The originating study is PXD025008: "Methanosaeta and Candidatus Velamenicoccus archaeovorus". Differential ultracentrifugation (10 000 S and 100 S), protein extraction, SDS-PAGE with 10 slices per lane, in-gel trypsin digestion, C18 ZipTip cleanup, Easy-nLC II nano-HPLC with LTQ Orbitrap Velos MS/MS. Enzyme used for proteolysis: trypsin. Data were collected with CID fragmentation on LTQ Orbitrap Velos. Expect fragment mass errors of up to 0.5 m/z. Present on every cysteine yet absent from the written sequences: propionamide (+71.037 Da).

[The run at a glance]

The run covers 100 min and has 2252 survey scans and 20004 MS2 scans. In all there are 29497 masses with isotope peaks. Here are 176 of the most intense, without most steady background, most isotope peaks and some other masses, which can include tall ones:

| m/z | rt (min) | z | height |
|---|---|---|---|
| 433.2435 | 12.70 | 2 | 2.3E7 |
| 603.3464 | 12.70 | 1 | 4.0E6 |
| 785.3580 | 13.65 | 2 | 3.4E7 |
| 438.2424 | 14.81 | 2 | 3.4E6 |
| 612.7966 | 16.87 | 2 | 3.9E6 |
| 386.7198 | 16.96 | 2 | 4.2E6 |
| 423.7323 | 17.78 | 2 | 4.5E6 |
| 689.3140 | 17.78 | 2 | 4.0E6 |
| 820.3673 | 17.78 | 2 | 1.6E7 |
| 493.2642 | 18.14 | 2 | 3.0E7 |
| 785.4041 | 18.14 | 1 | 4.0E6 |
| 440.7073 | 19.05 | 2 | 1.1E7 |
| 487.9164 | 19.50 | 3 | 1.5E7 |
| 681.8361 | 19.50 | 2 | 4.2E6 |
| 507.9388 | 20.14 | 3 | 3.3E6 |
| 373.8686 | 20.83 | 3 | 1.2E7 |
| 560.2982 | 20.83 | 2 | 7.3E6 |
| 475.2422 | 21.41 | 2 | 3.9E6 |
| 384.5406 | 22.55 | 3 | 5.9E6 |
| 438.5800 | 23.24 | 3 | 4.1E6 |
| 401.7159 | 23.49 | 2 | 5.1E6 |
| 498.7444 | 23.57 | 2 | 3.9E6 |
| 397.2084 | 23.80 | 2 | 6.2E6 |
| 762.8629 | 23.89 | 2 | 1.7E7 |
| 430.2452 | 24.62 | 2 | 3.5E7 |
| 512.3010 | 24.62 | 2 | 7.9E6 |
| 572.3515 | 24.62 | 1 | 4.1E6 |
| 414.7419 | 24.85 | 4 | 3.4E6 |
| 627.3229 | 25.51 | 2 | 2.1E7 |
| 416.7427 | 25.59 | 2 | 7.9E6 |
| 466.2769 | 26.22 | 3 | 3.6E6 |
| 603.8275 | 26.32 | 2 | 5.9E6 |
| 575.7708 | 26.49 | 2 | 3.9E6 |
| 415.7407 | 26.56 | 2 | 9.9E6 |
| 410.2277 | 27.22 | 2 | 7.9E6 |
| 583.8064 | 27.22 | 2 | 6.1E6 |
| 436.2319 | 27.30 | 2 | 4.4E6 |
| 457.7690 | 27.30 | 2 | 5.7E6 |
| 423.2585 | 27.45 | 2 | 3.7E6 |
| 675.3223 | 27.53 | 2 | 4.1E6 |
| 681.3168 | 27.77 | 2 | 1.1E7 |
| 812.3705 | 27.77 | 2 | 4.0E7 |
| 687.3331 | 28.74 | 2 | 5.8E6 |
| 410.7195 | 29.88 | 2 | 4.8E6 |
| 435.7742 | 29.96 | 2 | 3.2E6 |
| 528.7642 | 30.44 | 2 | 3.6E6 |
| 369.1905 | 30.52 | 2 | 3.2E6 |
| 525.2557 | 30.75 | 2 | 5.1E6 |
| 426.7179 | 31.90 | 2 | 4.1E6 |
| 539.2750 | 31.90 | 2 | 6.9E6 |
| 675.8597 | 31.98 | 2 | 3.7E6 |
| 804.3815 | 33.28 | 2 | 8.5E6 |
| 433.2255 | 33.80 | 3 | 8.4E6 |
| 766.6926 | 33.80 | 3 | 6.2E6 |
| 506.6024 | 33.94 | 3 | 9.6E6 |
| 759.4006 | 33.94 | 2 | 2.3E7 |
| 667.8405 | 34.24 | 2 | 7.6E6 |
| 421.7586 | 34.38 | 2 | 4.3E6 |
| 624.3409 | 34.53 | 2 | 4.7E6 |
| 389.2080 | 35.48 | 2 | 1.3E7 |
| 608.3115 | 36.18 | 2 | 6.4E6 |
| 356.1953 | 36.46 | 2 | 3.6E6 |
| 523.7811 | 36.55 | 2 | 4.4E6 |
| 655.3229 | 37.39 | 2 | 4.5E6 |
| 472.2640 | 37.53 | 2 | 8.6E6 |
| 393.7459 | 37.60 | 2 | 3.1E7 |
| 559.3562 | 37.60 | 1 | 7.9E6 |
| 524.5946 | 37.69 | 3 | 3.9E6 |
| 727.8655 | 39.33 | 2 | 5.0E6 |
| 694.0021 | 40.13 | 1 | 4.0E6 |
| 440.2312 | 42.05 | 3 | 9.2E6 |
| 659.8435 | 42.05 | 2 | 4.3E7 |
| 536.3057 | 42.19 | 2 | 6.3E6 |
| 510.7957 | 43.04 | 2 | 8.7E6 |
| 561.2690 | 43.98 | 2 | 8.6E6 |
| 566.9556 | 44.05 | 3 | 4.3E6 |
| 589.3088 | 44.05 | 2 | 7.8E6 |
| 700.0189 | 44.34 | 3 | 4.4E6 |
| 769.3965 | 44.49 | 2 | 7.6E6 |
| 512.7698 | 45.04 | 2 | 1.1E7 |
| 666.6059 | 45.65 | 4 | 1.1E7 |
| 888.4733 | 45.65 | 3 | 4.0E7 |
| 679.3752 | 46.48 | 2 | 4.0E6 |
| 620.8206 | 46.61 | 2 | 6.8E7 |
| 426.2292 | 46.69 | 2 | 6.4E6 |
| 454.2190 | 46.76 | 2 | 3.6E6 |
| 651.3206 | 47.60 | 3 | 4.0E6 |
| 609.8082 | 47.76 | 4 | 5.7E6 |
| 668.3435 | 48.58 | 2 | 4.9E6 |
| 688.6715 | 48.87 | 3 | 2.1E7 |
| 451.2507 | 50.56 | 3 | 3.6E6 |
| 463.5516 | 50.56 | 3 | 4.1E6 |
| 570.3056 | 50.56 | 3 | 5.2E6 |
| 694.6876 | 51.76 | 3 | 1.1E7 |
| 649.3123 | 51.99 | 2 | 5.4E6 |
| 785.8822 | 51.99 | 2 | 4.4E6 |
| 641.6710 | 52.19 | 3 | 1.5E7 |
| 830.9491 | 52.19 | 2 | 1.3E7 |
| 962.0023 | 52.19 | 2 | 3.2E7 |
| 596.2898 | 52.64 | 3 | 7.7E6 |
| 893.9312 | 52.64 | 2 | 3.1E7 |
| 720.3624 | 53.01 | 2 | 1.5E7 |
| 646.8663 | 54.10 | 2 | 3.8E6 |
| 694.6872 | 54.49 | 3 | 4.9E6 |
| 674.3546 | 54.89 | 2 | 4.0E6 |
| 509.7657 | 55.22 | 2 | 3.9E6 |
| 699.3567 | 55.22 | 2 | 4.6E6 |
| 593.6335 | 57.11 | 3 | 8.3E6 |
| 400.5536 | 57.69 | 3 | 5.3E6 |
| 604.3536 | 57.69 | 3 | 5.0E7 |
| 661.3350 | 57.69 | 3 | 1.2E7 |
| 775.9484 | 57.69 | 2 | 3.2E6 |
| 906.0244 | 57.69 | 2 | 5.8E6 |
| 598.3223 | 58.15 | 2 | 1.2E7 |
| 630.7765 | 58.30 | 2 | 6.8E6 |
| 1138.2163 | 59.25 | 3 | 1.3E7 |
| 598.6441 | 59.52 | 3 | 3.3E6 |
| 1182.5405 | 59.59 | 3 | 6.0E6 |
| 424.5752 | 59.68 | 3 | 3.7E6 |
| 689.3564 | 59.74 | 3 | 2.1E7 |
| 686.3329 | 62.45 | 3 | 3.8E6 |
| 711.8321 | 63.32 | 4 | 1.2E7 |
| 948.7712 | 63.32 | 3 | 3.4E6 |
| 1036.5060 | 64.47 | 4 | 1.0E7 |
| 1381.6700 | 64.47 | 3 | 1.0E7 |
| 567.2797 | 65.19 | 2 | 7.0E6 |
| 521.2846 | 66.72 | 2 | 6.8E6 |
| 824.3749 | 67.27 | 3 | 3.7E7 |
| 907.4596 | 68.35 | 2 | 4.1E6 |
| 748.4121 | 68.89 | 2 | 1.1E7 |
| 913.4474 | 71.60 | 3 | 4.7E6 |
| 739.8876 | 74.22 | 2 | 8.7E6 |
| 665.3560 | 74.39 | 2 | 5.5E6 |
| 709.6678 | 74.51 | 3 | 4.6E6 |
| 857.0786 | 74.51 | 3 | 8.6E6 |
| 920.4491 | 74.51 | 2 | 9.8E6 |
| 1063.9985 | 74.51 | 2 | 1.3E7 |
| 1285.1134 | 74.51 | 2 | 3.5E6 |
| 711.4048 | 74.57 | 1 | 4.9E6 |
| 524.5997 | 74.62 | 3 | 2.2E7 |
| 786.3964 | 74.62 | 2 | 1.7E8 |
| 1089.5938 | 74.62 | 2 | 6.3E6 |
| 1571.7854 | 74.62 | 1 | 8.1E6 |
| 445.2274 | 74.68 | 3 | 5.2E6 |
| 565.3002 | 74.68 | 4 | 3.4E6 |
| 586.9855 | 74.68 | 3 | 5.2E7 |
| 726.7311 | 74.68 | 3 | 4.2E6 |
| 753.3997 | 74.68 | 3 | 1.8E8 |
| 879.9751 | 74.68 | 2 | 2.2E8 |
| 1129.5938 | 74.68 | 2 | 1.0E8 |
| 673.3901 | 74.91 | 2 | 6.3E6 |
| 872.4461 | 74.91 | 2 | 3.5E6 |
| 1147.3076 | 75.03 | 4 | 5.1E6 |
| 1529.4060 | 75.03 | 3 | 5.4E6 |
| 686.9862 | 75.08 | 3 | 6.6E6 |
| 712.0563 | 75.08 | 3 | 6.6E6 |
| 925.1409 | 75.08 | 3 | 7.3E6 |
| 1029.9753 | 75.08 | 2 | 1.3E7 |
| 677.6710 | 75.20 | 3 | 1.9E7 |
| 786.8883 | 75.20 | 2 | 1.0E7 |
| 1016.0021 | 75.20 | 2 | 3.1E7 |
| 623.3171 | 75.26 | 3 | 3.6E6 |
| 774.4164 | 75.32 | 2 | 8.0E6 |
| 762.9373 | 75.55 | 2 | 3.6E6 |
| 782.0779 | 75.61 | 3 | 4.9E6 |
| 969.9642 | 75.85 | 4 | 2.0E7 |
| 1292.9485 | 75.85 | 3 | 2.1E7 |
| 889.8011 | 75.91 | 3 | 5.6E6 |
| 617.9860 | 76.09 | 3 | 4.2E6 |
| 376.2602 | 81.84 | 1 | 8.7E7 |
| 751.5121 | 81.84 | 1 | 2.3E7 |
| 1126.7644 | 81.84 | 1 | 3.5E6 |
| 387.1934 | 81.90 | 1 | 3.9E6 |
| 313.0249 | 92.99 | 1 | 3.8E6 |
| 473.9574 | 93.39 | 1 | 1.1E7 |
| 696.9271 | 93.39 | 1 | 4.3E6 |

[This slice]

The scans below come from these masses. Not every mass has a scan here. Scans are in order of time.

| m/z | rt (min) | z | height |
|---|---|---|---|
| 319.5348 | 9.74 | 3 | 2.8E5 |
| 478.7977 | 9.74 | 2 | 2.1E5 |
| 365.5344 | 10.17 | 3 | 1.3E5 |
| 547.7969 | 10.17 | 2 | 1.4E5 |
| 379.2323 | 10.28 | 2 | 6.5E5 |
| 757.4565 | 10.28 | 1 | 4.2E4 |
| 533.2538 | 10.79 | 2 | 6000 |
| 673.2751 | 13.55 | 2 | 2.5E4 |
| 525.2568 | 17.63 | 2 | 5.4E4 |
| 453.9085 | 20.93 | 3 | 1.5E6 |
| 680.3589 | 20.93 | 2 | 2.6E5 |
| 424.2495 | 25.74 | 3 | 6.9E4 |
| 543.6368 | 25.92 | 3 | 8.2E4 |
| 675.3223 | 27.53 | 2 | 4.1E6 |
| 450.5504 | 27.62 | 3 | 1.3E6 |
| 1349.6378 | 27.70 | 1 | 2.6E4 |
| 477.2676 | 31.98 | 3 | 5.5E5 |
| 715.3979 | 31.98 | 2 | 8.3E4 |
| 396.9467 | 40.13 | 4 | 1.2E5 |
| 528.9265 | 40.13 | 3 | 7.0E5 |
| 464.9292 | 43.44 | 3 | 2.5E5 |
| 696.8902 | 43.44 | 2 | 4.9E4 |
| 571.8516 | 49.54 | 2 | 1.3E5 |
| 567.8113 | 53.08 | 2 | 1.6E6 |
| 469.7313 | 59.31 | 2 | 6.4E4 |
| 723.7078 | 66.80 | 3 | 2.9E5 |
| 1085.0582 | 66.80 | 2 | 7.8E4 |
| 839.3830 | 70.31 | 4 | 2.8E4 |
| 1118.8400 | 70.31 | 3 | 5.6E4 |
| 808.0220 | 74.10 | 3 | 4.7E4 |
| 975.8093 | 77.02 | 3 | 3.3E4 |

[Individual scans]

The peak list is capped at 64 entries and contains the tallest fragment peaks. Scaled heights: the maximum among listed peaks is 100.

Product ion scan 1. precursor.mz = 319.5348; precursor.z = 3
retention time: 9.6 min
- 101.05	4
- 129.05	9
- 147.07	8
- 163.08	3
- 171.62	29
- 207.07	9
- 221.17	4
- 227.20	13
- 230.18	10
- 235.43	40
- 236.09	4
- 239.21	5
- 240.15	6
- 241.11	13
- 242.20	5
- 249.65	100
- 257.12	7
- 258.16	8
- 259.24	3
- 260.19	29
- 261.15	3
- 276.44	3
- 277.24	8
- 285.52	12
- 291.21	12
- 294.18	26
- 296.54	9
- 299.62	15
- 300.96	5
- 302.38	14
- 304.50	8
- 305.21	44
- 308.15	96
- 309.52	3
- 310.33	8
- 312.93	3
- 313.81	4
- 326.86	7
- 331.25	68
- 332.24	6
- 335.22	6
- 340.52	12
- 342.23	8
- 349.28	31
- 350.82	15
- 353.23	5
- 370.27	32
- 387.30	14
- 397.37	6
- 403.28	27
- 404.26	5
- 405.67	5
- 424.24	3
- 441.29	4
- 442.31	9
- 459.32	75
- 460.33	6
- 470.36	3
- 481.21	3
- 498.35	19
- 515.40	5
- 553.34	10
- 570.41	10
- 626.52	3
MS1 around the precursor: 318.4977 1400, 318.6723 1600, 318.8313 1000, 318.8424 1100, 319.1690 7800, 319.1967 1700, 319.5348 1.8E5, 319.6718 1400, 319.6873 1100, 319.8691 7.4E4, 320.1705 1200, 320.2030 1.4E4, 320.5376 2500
Fragment matches: 249.65 -> b4++; 459.32 -> y4; 331.25 -> y3; 370.27 -> b3; 349.28 -> b6++; 260.19 -> y2; 294.18 -> y5++; 498.35 -> b4; 350.82 -> y6++; 230.18 -> y4++; 129.05 -> b2++ or y1-H2O; 442.31 -> y4-NH3; 342.23 -> a3; 147.07 -> y1; 257.12 -> b2; 240.15 -> b2-NH3; 460.33 -> y4 iso1; 353.23 -> b3-NH3; 239.21 -> b2-H2O; 626.52 -> b5
Top candidate: KQIQQALK (confidence 99%)

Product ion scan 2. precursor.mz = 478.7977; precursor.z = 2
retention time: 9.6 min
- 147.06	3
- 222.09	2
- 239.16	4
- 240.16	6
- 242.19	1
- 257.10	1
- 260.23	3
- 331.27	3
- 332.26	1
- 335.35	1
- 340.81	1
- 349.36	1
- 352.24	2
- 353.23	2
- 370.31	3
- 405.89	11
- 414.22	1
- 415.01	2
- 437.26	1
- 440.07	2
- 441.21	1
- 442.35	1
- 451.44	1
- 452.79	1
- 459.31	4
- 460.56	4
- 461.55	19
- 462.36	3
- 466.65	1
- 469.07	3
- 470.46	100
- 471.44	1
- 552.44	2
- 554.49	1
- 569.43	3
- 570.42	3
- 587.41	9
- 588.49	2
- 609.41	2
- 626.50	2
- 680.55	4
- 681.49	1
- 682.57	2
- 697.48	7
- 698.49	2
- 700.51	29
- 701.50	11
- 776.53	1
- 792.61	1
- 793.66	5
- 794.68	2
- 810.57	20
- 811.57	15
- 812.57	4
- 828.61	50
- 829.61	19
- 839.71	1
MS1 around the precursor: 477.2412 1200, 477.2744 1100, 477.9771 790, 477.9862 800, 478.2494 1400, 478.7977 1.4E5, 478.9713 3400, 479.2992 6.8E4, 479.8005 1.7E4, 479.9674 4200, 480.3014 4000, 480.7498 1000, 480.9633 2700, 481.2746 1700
The same neutral mass as scan 1, at another charge and at about the same time. Shared peaks include that scan's b3, y1, y2, y3 and y4.
Fragment matches: 828.61 -> y7; 700.51 -> y6; 810.57 -> b7; 829.61 -> y7 iso1; 701.50 -> y6 iso1; 405.89 -> b7++; 587.41 -> y5; 697.48 -> b6; 240.16 -> b2-NH3; 793.66 -> b7-NH3; 680.55 -> b6-NH3; 459.31 -> y4; 239.16 -> b2-H2O; 147.06 -> y1; 569.43 -> y5-H2O; 260.23 -> y2; 331.27 -> y3; 370.31 -> b3; 588.49 -> y5 iso1; 698.49 -> b6 iso1; 415.01 -> y7++; 794.68 -> b7-NH3 iso1; 681.49 -> b6-NH3 iso1
Top candidate: KQIQQALK (confidence 99%)

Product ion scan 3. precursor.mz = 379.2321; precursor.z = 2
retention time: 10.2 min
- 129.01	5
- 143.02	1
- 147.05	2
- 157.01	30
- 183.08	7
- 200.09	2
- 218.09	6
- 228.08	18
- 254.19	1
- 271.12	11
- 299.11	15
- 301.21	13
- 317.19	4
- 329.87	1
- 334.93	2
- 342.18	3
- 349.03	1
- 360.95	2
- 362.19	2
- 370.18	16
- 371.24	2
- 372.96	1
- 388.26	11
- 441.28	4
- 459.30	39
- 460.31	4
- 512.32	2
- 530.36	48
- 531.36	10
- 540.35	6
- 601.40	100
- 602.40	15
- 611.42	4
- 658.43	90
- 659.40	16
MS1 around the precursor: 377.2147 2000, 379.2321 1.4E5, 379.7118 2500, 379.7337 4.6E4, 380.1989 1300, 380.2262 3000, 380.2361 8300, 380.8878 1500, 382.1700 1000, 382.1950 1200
Fragment matches: 601.40 -> y7; 658.43 -> y8; 530.36 -> y6; 459.30 -> y5; 157.01 -> b2; 228.08 -> b3; 659.40 -> y8 iso1; 602.40 -> y7 iso1; 299.11 -> b4; 301.21 -> y7++; 388.26 -> y4; 531.36 -> y6 iso1; 218.09 -> y2; 540.35 -> b7; 317.19 -> y3; 460.31 -> y5 iso1; 611.42 -> b8; 441.28 -> b6; 342.18 -> a5
Top candidate: VGAAAAVAK (confidence 99%)

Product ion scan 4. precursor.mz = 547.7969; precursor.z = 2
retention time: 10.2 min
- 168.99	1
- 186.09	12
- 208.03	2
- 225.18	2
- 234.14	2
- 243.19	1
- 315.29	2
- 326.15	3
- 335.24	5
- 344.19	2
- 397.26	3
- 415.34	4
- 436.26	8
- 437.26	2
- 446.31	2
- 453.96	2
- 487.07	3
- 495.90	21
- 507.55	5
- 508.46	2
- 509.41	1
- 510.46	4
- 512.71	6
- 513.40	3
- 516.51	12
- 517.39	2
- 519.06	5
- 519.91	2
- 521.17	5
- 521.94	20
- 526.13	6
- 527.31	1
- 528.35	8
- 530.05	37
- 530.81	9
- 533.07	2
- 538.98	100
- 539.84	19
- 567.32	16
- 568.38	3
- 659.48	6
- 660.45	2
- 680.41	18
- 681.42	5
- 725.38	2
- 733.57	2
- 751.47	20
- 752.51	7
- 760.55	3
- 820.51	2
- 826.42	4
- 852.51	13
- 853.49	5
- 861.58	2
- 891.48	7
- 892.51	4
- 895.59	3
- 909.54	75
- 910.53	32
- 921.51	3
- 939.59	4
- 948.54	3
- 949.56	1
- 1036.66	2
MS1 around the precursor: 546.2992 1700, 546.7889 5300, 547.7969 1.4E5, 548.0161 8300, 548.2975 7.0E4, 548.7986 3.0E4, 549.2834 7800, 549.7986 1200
Fragment matches: 538.98 -> parent-H2O++; 909.54 -> y9; 910.53 -> y9 iso1; 751.47 -> y7; 680.41 -> y6; 567.32 -> y5; 852.51 -> y8; 186.09 -> b2; 436.26 -> y4; 528.35 -> b6; 891.48 -> y9-H2O; 752.51 -> y7 iso1; 659.48 -> b7; 681.42 -> y6 iso1; 853.49 -> y8 iso1; 335.24 -> y3; 415.34 -> b5; 568.38 -> y5 iso1; 397.26 -> b5-H2O; 326.15 -> b4-H2O; 948.54 -> b10; 760.55 -> b8; 861.58 -> b9; 344.19 -> b4; 437.26 -> y4 iso1; 234.14 -> y2; 225.18 -> b3-H2O; 660.45 -> b7 iso1; 243.19 -> b3; 949.56 -> b10 iso1
Top candidate: GKGTAIMTTSK (confidence 99%)

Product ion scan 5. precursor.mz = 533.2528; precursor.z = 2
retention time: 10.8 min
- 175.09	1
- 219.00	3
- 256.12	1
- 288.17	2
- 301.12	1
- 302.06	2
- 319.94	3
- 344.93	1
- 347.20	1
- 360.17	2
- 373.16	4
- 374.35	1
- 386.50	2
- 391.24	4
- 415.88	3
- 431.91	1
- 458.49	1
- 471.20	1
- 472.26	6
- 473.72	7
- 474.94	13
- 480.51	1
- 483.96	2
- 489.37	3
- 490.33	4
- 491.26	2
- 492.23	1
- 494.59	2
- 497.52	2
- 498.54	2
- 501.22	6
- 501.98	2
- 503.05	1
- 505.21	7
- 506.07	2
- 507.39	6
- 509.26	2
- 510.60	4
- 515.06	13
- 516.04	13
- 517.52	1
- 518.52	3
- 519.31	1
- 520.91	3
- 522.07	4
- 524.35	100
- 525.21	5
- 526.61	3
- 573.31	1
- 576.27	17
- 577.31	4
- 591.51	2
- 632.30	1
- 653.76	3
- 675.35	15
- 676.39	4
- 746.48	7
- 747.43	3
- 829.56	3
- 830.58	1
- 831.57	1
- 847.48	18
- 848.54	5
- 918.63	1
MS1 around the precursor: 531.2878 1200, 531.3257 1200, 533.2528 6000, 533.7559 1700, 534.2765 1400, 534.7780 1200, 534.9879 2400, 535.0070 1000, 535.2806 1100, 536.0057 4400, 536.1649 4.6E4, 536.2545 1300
Fragment matches: 524.35 -> parent-H2O++; 847.48 -> y8; 576.27 -> y5; 675.35 -> y6; 746.48 -> y7; 472.26 -> b5-H2O; 848.54 -> y8 iso1; 490.33 -> b5; 577.31 -> y5 iso1; 373.16 -> b4-H2O; 391.24 -> b4; 676.39 -> y6 iso1; 219.00 -> b2; 829.56 -> y8-H2O; 747.43 -> y7 iso1; 491.26 -> b5 iso1; 374.35 -> b4-H2O iso1; 830.58 -> y8-H2O iso1
Top candidate: AM[Oxidation]TAVTDNAR (confidence 99%)

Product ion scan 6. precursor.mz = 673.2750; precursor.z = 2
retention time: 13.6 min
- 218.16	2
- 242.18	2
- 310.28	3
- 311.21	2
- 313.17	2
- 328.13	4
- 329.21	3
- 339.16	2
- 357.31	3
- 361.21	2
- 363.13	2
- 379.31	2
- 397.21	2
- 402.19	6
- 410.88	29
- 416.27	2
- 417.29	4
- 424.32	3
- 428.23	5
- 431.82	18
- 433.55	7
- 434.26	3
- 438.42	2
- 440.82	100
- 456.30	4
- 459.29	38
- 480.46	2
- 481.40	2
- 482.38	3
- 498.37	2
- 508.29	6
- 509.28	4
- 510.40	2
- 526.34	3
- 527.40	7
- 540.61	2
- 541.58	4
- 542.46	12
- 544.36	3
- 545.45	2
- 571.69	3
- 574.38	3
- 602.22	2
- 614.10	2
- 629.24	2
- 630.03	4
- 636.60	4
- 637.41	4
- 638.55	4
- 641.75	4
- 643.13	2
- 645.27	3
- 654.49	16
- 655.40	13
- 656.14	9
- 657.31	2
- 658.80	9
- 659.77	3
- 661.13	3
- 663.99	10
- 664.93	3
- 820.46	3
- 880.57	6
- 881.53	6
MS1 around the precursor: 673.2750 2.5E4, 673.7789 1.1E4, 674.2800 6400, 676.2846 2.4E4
Fragment matches: no assignments
Top candidate: none found

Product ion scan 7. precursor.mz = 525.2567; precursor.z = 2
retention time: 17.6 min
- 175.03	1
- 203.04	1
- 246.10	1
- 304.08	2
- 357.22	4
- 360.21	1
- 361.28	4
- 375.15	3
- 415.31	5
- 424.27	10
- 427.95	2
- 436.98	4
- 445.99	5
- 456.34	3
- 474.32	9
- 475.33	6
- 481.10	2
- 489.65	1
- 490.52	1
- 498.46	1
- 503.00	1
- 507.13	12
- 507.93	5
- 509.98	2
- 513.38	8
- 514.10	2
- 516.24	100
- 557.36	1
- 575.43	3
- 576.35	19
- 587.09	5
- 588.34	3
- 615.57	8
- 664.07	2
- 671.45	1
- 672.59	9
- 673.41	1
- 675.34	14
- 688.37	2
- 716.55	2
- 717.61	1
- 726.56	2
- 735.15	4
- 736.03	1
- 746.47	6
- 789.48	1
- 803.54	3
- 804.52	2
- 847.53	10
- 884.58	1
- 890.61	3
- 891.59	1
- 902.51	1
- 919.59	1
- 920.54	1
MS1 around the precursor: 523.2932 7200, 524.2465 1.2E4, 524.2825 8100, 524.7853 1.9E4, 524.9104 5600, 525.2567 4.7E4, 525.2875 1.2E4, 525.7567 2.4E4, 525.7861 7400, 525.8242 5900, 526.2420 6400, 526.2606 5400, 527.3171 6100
Against scan 5, the neutral mass is about 15.99 Da lighter. Recurring here: that scan's y5, y6, y7 and y8. Shifted by that mass: scan 5's b4 to 375.15, b5 to 474.32.
Fragment matches: 516.24 -> parent-H2O++; 576.35 -> y5; 675.34 -> y6; 847.53 -> y8; 424.27 -> y8++; 474.32 -> b5; 746.47 -> y7; 475.33 -> y4; 415.31 -> y8-H2O++; 357.22 -> b4-H2O; 575.43 -> b6; 456.34 -> b5-H2O; 375.15 -> b4; 304.08 -> b3
Top candidate: AMTAVTDNAR (confidence 99%)

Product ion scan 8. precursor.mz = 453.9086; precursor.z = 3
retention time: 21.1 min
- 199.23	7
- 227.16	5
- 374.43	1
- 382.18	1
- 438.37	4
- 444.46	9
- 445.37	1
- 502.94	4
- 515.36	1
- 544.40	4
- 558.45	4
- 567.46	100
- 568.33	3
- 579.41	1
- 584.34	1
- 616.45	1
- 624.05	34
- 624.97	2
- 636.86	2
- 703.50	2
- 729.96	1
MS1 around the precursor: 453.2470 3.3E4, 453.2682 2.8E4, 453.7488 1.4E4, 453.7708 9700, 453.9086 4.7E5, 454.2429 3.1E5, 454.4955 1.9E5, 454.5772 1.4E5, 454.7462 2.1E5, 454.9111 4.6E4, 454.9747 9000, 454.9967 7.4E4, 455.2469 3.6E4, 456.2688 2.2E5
Fragment matches: 567.46 -> y9++; 624.05 -> y10++; 199.23 -> a2; 227.16 -> b2; 502.94 -> y8++; 558.45 -> y9-H2O++; 438.37 -> y7++
Top candidate: ILEESRQEVEK (confidence 90%)

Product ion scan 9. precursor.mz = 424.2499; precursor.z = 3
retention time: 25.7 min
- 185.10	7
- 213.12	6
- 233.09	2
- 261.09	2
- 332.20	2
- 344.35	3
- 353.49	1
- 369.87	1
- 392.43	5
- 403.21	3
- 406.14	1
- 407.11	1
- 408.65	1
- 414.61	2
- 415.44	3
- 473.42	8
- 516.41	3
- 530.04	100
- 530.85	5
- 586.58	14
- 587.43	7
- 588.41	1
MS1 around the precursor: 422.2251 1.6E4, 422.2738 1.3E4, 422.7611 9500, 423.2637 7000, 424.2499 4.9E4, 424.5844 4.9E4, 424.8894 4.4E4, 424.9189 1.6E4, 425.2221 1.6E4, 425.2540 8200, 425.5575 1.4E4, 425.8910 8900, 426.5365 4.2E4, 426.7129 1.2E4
Fragment matches: 530.04 -> y9++; 586.58 -> y10++; 473.42 -> y8++; 185.10 -> a2; 213.12 -> b2; 344.35 -> y6++
Top candidate: VLIEESRPLSK (confidence 99%)

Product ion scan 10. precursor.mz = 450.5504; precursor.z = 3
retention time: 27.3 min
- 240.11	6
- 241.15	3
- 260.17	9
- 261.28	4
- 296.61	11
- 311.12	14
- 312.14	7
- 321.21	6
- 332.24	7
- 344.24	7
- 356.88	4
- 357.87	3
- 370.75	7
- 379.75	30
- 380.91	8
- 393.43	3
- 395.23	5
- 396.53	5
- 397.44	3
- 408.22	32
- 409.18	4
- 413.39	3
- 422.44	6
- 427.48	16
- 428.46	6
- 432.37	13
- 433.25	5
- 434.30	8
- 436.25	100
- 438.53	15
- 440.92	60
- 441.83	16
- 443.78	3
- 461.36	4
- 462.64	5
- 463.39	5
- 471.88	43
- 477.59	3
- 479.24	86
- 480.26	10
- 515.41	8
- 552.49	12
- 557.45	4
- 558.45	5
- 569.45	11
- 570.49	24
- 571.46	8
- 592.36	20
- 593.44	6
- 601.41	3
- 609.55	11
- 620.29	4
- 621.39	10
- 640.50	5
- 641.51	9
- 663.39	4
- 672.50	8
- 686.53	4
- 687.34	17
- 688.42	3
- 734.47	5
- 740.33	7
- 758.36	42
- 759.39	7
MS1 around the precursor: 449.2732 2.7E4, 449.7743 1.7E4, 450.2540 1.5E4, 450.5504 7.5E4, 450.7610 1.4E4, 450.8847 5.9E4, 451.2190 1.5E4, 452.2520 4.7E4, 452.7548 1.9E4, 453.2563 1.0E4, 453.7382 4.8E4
Fragment matches: 436.25 -> b9++; 479.24 -> y4; 471.88 -> b10++; 758.36 -> b8; 408.22 -> y3; 379.75 -> b8++; 592.36 -> y5; 687.34 -> b7; 427.48 -> b9-H2O++; 432.37 -> y8++; 296.61 -> y5++; 480.26 -> y4 iso1; 759.39 -> b8 iso1; 332.24 -> y6++; 593.44 -> y5 iso1; 321.21 -> y2; 663.39 -> y6; 409.18 -> y3 iso1; 688.42 -> b7 iso1
Top candidate: QGETAAEAIASCK (confidence 99%)

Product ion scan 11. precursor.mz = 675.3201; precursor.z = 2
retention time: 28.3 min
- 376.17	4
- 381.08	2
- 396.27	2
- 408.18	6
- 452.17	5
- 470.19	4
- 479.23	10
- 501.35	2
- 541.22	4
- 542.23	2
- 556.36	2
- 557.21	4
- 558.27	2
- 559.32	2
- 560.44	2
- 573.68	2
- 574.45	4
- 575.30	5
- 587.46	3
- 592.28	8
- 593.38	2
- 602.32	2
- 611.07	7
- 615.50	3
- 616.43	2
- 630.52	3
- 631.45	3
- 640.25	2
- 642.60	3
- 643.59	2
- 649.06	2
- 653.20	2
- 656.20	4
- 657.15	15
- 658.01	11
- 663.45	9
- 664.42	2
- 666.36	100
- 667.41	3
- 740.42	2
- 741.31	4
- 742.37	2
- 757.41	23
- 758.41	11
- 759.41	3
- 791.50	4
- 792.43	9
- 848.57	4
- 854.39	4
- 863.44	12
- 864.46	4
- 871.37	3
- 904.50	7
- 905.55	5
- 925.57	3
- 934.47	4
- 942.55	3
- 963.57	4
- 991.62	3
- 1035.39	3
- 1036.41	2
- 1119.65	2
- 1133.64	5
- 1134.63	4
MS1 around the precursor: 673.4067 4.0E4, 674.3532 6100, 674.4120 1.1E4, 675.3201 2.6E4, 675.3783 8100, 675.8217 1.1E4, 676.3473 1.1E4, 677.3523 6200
Same neutral mass as scan 10, in a different charge state. The peaks in common include that scan's y3, y4, y5 and y6.
Fragment matches: 666.36 -> parent-H2O++; 863.44 -> y8; 479.23 -> y4; 792.43 -> y7; 663.45 -> y6; 592.28 -> y5; 408.18 -> y3; 575.30 -> y5-NH3; 741.31 -> b8-NH3; 541.22 -> b6-NH3; 934.47 -> y9; 854.39 -> b9-NH3; 470.19 -> b5-NH3; 864.46 -> y8 iso1; 871.37 -> b9; 942.55 -> b10; 593.38 -> y5 iso1; 740.42 -> b8-H2O; 558.27 -> b6; 664.42 -> y6 iso1; 542.23 -> b6-NH3 iso1; 742.37 -> b8-NH3 iso1
Top candidate: QGETAAEAIASCK (confidence 99%)

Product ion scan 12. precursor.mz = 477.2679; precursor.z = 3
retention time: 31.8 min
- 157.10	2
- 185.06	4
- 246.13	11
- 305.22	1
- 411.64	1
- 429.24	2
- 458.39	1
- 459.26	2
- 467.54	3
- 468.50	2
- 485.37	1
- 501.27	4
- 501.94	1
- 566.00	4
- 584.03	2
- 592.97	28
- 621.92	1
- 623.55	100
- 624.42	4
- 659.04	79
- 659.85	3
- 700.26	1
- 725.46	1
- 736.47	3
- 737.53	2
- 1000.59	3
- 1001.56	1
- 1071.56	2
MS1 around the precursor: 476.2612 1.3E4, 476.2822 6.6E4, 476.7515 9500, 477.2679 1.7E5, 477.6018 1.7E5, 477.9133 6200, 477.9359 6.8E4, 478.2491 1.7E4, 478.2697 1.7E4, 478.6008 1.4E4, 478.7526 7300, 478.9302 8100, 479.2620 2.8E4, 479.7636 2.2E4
Fragment matches: 623.55 -> y11++; 659.04 -> y12++; 592.97 -> b11++; 246.13 -> y2; 185.06 -> b2; 566.00 -> y10++; 501.27 -> y9++; 700.26 -> b7; 1001.56 -> y9
Top candidate: IADETGIKQIDVK (confidence 99%)

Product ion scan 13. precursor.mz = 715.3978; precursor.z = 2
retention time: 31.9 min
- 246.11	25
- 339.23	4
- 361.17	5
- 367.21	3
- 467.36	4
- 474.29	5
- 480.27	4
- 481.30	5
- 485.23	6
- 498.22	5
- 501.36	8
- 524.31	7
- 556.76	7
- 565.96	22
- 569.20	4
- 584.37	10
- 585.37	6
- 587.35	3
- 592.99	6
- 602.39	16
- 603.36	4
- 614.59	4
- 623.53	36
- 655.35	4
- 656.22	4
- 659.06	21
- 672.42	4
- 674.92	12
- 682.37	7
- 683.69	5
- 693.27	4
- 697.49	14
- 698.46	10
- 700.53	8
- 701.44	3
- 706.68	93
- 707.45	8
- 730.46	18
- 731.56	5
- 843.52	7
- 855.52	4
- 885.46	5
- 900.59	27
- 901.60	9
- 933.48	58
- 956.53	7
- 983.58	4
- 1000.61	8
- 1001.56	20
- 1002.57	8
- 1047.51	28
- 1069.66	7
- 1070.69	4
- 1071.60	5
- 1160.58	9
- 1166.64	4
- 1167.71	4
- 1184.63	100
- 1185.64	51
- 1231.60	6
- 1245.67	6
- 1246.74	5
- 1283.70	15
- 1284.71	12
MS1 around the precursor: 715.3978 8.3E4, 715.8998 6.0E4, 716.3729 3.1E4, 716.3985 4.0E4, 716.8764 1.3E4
Same neutral mass as scan 12, in a different charge state and at about the same time. Shared peaks include scan 12's y2, y9, y9++, y10++, y11++ and y12++.
Fragment matches: 1184.63 -> b11; 706.68 -> parent-H2O++; 1185.64 -> b11 iso1; 623.53 -> y11++; 900.59 -> y8; 246.11 -> y2; 565.96 -> y10++; 659.06 -> y12++; 1001.56 -> y9; 730.46 -> y6; 602.39 -> y5; 1283.70 -> b12; 1284.71 -> b12 iso1; 584.37 -> y5-H2O; 901.60 -> y8 iso1; 1002.57 -> y9 iso1; 501.36 -> y9++; 1069.66 -> b10; 843.52 -> y7; 682.37 -> b7-H2O; 956.53 -> b9; 1245.67 -> y11; 361.17 -> y3; 474.29 -> y4; 731.56 -> y6 iso1; 1246.74 -> y11 iso1; 1070.69 -> b10 iso1; 672.42 -> a7; 603.36 -> y5 iso1; 1167.71 -> b11-NH3; 1166.64 -> b11-H2O; 569.20 -> b6-H2O; 983.58 -> y9-H2O; 587.35 -> b6
Top candidate: IADETGIKQIDVK (confidence 99%)

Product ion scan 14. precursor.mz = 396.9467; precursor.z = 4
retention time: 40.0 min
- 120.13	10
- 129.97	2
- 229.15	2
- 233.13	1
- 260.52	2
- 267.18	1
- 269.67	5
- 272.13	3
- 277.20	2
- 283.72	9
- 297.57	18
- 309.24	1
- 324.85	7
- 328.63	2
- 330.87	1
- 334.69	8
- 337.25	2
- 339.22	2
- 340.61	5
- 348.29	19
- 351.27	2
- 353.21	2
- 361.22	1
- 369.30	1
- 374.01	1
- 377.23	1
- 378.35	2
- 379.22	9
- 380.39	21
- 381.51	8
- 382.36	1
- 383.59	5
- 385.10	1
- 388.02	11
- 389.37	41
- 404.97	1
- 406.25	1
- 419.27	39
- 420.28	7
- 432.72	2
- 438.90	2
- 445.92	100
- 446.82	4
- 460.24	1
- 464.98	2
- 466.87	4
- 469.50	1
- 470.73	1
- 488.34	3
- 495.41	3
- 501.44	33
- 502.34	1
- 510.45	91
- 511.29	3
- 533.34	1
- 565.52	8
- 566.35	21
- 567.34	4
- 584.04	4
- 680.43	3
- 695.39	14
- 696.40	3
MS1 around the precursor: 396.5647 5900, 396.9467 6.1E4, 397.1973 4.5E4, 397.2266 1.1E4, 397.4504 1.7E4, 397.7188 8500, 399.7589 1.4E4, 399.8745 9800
Fragment matches: 445.92 -> y7++; 510.45 -> y8++; 389.37 -> y6++; 419.27 -> b3; 501.44 -> y8-H2O++; 566.35 -> b4; 380.39 -> y6-H2O++; 348.29 -> b5++; 297.57 -> y7+++; 695.39 -> b5; 120.13 -> imm. F; 283.72 -> b4++; 420.28 -> b3 iso1; 324.85 -> y5++; 567.34 -> b4 iso1; 584.04 -> y9++; 696.40 -> b5 iso1; 272.13 -> b2
Top candidate: RDFFEIEDKTER (confidence 99%)

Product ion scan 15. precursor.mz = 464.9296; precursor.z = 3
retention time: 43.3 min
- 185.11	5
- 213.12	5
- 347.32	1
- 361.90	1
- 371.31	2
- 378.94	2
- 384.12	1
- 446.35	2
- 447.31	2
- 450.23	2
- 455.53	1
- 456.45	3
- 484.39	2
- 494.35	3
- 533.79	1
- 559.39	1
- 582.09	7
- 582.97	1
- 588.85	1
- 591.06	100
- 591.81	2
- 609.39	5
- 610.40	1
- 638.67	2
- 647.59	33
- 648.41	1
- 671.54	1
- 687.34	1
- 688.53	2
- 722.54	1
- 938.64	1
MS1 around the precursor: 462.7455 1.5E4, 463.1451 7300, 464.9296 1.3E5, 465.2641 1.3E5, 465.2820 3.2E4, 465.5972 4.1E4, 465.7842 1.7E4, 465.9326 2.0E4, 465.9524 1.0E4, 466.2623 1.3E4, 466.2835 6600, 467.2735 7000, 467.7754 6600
Fragment matches: 591.06 -> y10++; 647.59 -> y11++; 582.09 -> y10-H2O++; 185.11 -> a2; 609.39 -> y5; 213.12 -> b2; 494.35 -> y4; 450.23 -> b8++; 638.67 -> y11-H2O++; 610.40 -> y5 iso1; 722.54 -> y6
Top candidate: VLNKTDLDFISK (confidence 99%)

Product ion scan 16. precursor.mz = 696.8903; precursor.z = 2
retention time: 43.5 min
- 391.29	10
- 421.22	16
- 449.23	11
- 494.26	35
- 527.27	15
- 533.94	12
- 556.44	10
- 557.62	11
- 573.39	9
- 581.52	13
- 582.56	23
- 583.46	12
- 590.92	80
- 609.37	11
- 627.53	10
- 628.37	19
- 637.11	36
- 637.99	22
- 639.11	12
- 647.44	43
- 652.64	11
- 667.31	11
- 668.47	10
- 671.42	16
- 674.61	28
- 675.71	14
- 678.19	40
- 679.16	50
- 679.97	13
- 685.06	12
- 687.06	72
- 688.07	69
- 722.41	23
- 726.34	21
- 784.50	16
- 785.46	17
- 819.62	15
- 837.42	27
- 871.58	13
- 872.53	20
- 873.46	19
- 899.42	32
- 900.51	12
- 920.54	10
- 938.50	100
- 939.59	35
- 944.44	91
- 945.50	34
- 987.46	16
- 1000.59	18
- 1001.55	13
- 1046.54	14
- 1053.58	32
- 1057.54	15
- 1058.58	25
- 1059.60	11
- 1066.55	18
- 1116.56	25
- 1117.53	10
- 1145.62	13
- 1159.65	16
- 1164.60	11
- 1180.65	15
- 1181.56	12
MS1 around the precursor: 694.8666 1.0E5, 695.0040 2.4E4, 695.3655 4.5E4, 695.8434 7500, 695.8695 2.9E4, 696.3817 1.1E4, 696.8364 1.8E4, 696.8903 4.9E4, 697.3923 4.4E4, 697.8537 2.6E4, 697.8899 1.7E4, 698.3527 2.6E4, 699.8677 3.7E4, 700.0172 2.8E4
The same neutral mass as scan 15, at another charge and at about the same time. Recurring here: that scan's y4, y5, y6, y10++ and y11++.
Fragment matches: 938.50 -> y8; 590.92 -> y10++; 647.44 -> y11++; 939.59 -> y8 iso1; 494.26 -> y4; 899.42 -> b8; 837.42 -> y7; 722.41 -> y6; 1066.55 -> y9; 671.42 -> b6; 1159.65 -> b10; 784.50 -> b7; 1180.65 -> y10; 1046.54 -> b9; 1181.56 -> y10 iso1; 533.94 -> y9++; 900.51 -> b8 iso1; 609.37 -> y5; 556.44 -> b5
Top candidate: VLNKTDLDFISK (confidence 99%)

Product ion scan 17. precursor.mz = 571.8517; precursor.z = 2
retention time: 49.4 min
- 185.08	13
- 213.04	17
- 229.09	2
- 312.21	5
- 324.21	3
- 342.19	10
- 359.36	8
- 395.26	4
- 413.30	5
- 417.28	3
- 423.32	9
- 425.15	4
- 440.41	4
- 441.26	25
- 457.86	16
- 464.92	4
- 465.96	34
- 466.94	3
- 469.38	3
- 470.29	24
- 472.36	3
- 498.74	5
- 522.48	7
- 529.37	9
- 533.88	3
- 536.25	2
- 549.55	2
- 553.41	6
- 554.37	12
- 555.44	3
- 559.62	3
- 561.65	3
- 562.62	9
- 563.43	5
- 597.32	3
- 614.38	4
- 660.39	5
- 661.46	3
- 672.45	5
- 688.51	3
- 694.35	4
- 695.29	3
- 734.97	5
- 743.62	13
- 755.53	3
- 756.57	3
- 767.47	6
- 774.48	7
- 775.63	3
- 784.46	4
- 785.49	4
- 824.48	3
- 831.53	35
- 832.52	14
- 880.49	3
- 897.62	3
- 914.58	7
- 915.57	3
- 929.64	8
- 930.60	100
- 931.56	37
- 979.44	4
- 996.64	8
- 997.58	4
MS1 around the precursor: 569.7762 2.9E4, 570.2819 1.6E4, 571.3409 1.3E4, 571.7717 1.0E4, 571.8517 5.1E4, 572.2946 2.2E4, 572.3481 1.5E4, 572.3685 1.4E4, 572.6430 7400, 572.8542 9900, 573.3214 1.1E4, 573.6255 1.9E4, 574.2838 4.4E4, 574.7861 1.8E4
Fragment matches: 930.60 -> y9; 931.56 -> y9 iso1; 831.53 -> y8; 465.96 -> y9++; 213.04 -> b2; 832.52 -> y8 iso1; 185.08 -> a2; 342.19 -> y3-NH3; 529.37 -> y5; 996.64 -> b10; 359.36 -> y3; 774.48 -> y7; 767.47 -> b8-NH3; 660.39 -> y6; 312.21 -> b3; 997.58 -> b10 iso1; 614.38 -> b6; 784.46 -> b8; 597.32 -> b6-NH3; 897.62 -> b9; 775.63 -> y7 iso1; 472.36 -> y4; 880.49 -> b9-NH3
Top candidate: VIVGNMGILVK (confidence 99%)

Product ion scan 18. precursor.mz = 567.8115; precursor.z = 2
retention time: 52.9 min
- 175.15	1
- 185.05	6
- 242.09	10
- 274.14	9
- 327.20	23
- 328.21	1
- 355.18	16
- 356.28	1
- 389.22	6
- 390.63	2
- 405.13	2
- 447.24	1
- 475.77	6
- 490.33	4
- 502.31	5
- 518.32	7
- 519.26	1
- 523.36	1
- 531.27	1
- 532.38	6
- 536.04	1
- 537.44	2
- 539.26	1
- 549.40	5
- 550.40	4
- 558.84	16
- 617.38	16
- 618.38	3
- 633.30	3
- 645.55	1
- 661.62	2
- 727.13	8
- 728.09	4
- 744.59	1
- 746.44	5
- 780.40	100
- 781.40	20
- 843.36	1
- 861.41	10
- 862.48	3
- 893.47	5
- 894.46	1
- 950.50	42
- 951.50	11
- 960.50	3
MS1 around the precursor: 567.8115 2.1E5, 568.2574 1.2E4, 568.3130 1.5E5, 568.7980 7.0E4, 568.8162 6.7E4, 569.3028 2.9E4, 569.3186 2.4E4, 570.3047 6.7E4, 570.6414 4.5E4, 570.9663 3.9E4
Fragment matches: 780.40 -> y6; 950.50 -> y8; 327.20 -> a4; 781.40 -> y6 iso1; 617.38 -> y5; 355.18 -> b4; 558.84 -> parent-H2O++; 951.50 -> y8 iso1; 861.41 -> b8; 242.09 -> b3; 274.14 -> y2; 518.32 -> b5; 475.77 -> y8++; 532.38 -> y9++; 185.05 -> b2; 389.22 -> y3; 502.31 -> y4; 893.47 -> y7; 746.44 -> b7; 490.33 -> a5; 618.38 -> y5 iso1; 633.30 -> b6; 862.48 -> b8 iso1; 960.50 -> b9; 356.28 -> b4 iso1; 519.26 -> b5 iso1; 175.15 -> y1; 894.46 -> y7 iso1
Top candidate: ALGIYDIDVR (confidence 99%)

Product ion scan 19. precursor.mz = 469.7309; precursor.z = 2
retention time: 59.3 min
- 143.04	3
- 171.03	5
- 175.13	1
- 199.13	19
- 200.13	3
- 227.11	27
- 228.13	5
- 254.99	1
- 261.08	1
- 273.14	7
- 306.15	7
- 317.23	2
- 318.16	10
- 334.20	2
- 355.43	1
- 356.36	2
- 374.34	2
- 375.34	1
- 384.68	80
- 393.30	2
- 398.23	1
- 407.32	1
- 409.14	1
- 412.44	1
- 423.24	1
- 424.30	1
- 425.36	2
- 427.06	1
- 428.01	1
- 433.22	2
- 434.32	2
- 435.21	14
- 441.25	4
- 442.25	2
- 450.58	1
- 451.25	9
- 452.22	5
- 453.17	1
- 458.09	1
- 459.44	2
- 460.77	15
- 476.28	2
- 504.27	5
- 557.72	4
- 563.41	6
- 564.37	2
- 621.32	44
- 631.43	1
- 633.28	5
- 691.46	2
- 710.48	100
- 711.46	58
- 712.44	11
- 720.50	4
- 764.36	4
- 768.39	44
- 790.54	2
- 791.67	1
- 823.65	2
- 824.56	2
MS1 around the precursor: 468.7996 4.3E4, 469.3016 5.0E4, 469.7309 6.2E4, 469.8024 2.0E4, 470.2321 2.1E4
Fragment matches: 384.68 -> y5++; 621.32 -> y4; 768.39 -> y5; 460.77 -> parent-H2O++; 435.21 -> y3; 318.16 -> b3; 306.15 -> y2; 504.27 -> b4; 171.03 -> b2; 633.28 -> b5; 764.36 -> b6; 441.25 -> y6++; 143.04 -> a2
Top candidate: GLFWEMR (confidence 99%)

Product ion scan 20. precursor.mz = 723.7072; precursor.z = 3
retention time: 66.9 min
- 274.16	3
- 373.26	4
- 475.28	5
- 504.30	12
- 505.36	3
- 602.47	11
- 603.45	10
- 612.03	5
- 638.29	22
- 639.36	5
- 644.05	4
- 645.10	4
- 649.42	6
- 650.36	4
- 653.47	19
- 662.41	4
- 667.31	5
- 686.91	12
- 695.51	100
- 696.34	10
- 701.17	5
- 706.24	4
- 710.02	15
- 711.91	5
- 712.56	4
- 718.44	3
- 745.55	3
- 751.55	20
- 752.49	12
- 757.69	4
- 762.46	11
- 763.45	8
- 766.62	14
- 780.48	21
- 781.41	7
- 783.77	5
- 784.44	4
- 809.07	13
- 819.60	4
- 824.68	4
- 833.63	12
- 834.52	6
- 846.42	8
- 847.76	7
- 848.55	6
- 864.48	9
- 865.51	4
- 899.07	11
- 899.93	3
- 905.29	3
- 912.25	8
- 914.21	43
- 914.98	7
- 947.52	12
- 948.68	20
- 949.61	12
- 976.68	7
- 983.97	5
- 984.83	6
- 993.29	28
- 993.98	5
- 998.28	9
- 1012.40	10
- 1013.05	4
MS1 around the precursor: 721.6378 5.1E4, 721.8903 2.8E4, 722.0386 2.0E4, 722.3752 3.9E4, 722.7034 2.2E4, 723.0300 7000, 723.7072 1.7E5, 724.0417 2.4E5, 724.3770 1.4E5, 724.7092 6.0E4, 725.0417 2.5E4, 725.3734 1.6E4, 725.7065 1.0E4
Fragment matches: 695.51 -> y11++; 914.21 -> y15++; 993.29 -> y17++; 780.48 -> b8; 948.68 -> b17++; 653.47 -> b12-H2O++; 809.07 -> y13++; 833.63 -> b15++; 504.30 -> y4; 899.07 -> b16++; 762.46 -> b8-H2O; 602.47 -> y10++; 998.28 -> b18++; 846.42 -> y7; 781.41 -> b8 iso1; 649.42 -> b7-H2O; 667.31 -> b7; 373.26 -> y3; 274.16 -> y2; 718.44 -> y6; 505.36 -> y4 iso1
Top candidate: AISAPINIWNDQQDVMVVR (confidence 99%)

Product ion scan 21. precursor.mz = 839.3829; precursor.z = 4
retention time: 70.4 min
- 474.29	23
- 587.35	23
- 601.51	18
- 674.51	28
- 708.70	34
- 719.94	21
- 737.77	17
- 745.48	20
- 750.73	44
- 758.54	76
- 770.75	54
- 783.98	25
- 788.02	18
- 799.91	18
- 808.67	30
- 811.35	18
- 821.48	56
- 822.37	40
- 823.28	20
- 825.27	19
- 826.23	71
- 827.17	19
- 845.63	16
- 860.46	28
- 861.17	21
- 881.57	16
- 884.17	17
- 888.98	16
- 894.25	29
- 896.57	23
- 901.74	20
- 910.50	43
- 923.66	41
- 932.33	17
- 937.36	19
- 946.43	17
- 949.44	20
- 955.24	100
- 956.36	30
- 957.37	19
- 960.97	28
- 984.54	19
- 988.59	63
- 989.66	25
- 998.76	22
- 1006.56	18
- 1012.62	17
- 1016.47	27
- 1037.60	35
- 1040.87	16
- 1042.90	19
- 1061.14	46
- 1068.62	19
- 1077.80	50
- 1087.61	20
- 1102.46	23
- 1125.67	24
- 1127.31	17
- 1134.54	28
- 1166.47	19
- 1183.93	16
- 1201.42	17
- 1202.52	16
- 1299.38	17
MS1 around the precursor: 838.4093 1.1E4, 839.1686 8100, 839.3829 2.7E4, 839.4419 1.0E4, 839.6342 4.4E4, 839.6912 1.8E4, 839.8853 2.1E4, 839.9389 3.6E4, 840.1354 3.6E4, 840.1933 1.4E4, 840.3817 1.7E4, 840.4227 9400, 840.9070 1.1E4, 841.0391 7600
Fragment matches: 955.24 -> y18++; 988.59 -> y9; 1077.80 -> y21++; 674.51 -> y6; 860.46 -> y8; 1134.54 -> b22++; 989.66 -> y9 iso1; 1125.67 -> b22-H2O++; 587.35 -> y5; 474.29 -> y4; 1102.46 -> b10; 1087.61 -> y10; 745.48 -> y7; 937.36 -> b9-H2O; 1201.42 -> b11; 1127.31 -> y22++; 881.57 -> y17++; 1202.52 -> b11 iso1
Top candidate: NDFAGDATYFVSGTM[Oxidation]ATSESQAVQDASIDLAR (confidence 90%)

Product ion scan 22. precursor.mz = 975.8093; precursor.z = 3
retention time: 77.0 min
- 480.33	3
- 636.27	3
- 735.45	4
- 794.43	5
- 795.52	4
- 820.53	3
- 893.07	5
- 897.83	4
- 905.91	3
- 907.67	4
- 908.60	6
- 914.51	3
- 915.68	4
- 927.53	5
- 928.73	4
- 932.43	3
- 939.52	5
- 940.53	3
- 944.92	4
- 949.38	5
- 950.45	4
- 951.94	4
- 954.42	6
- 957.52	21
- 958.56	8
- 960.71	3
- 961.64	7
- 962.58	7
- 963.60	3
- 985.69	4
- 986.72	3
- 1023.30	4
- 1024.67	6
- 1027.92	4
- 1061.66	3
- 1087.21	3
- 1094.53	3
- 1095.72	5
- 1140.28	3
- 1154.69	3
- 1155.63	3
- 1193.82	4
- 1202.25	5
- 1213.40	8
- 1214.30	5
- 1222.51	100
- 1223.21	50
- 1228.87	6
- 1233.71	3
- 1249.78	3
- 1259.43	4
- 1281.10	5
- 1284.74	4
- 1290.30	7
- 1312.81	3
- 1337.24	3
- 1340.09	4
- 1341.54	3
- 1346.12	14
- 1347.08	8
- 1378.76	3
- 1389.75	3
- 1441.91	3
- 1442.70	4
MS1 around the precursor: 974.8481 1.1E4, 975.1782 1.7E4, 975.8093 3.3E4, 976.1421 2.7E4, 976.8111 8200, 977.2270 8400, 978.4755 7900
Fragment matches: 1346.12 -> y24++; 954.42 -> b9-H2O; 735.45 -> y6; 636.27 -> y5; 1061.66 -> y9; 1389.75 -> b25++; 1249.78 -> y11; 1378.76 -> y12
Top candidate: SM[Oxidation]SFSTDVTAFKEVEGMVNLVLDNFK via the M+1 peak (confidence 85%)

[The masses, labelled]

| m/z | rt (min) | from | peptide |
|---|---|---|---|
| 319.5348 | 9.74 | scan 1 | KQIQQALK |
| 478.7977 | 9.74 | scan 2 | KQIQQALK |
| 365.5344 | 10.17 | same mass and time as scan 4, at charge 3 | GKGTAIMTTSK |
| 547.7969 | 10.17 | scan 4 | GKGTAIMTTSK |
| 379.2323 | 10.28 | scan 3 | VGAAAAVAK |
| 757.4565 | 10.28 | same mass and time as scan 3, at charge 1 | VGAAAAVAK |
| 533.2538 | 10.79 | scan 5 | AM[Oxidation]TAVTDNAR |
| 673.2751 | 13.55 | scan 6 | not assigned |
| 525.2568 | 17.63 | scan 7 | AMTAVTDNAR |
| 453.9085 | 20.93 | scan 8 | ILEESRQEVEK |
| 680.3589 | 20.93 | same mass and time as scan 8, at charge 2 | ILEESRQEVEK |
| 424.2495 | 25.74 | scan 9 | VLIEESRPLSK |
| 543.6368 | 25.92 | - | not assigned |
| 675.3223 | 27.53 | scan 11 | QGETAAEAIASCK |
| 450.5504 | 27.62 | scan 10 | QGETAAEAIASCK |
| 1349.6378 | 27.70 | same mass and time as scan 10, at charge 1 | QGETAAEAIASCK |
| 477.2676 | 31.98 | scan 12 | IADETGIKQIDVK |
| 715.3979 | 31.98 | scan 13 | IADETGIKQIDVK |
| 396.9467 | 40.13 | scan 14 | RDFFEIEDKTER |
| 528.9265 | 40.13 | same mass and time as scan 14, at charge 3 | RDFFEIEDKTER |
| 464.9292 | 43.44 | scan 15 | VLNKTDLDFISK |
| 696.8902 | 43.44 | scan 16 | VLNKTDLDFISK |
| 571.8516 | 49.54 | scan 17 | VIVGNMGILVK |
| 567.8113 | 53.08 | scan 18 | ALGIYDIDVR |
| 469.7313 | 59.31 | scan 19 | GLFWEMR |
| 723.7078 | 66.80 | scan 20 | AISAPINIWNDQQDVMVVR |
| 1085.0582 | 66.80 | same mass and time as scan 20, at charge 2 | AISAPINIWNDQQDVMVVR |
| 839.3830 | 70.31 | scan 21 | NDFAGDATYFVSGTM[Oxidation]ATSESQAVQDASIDLAR |
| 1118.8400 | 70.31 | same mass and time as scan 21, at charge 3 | NDFAGDATYFVSGTM[Oxidation]ATSESQAVQDASIDLAR |
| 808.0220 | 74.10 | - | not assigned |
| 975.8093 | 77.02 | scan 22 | SM[Oxidation]SFSTDVTAFKEVEGMVNLVLDNFK via the M+1 peak |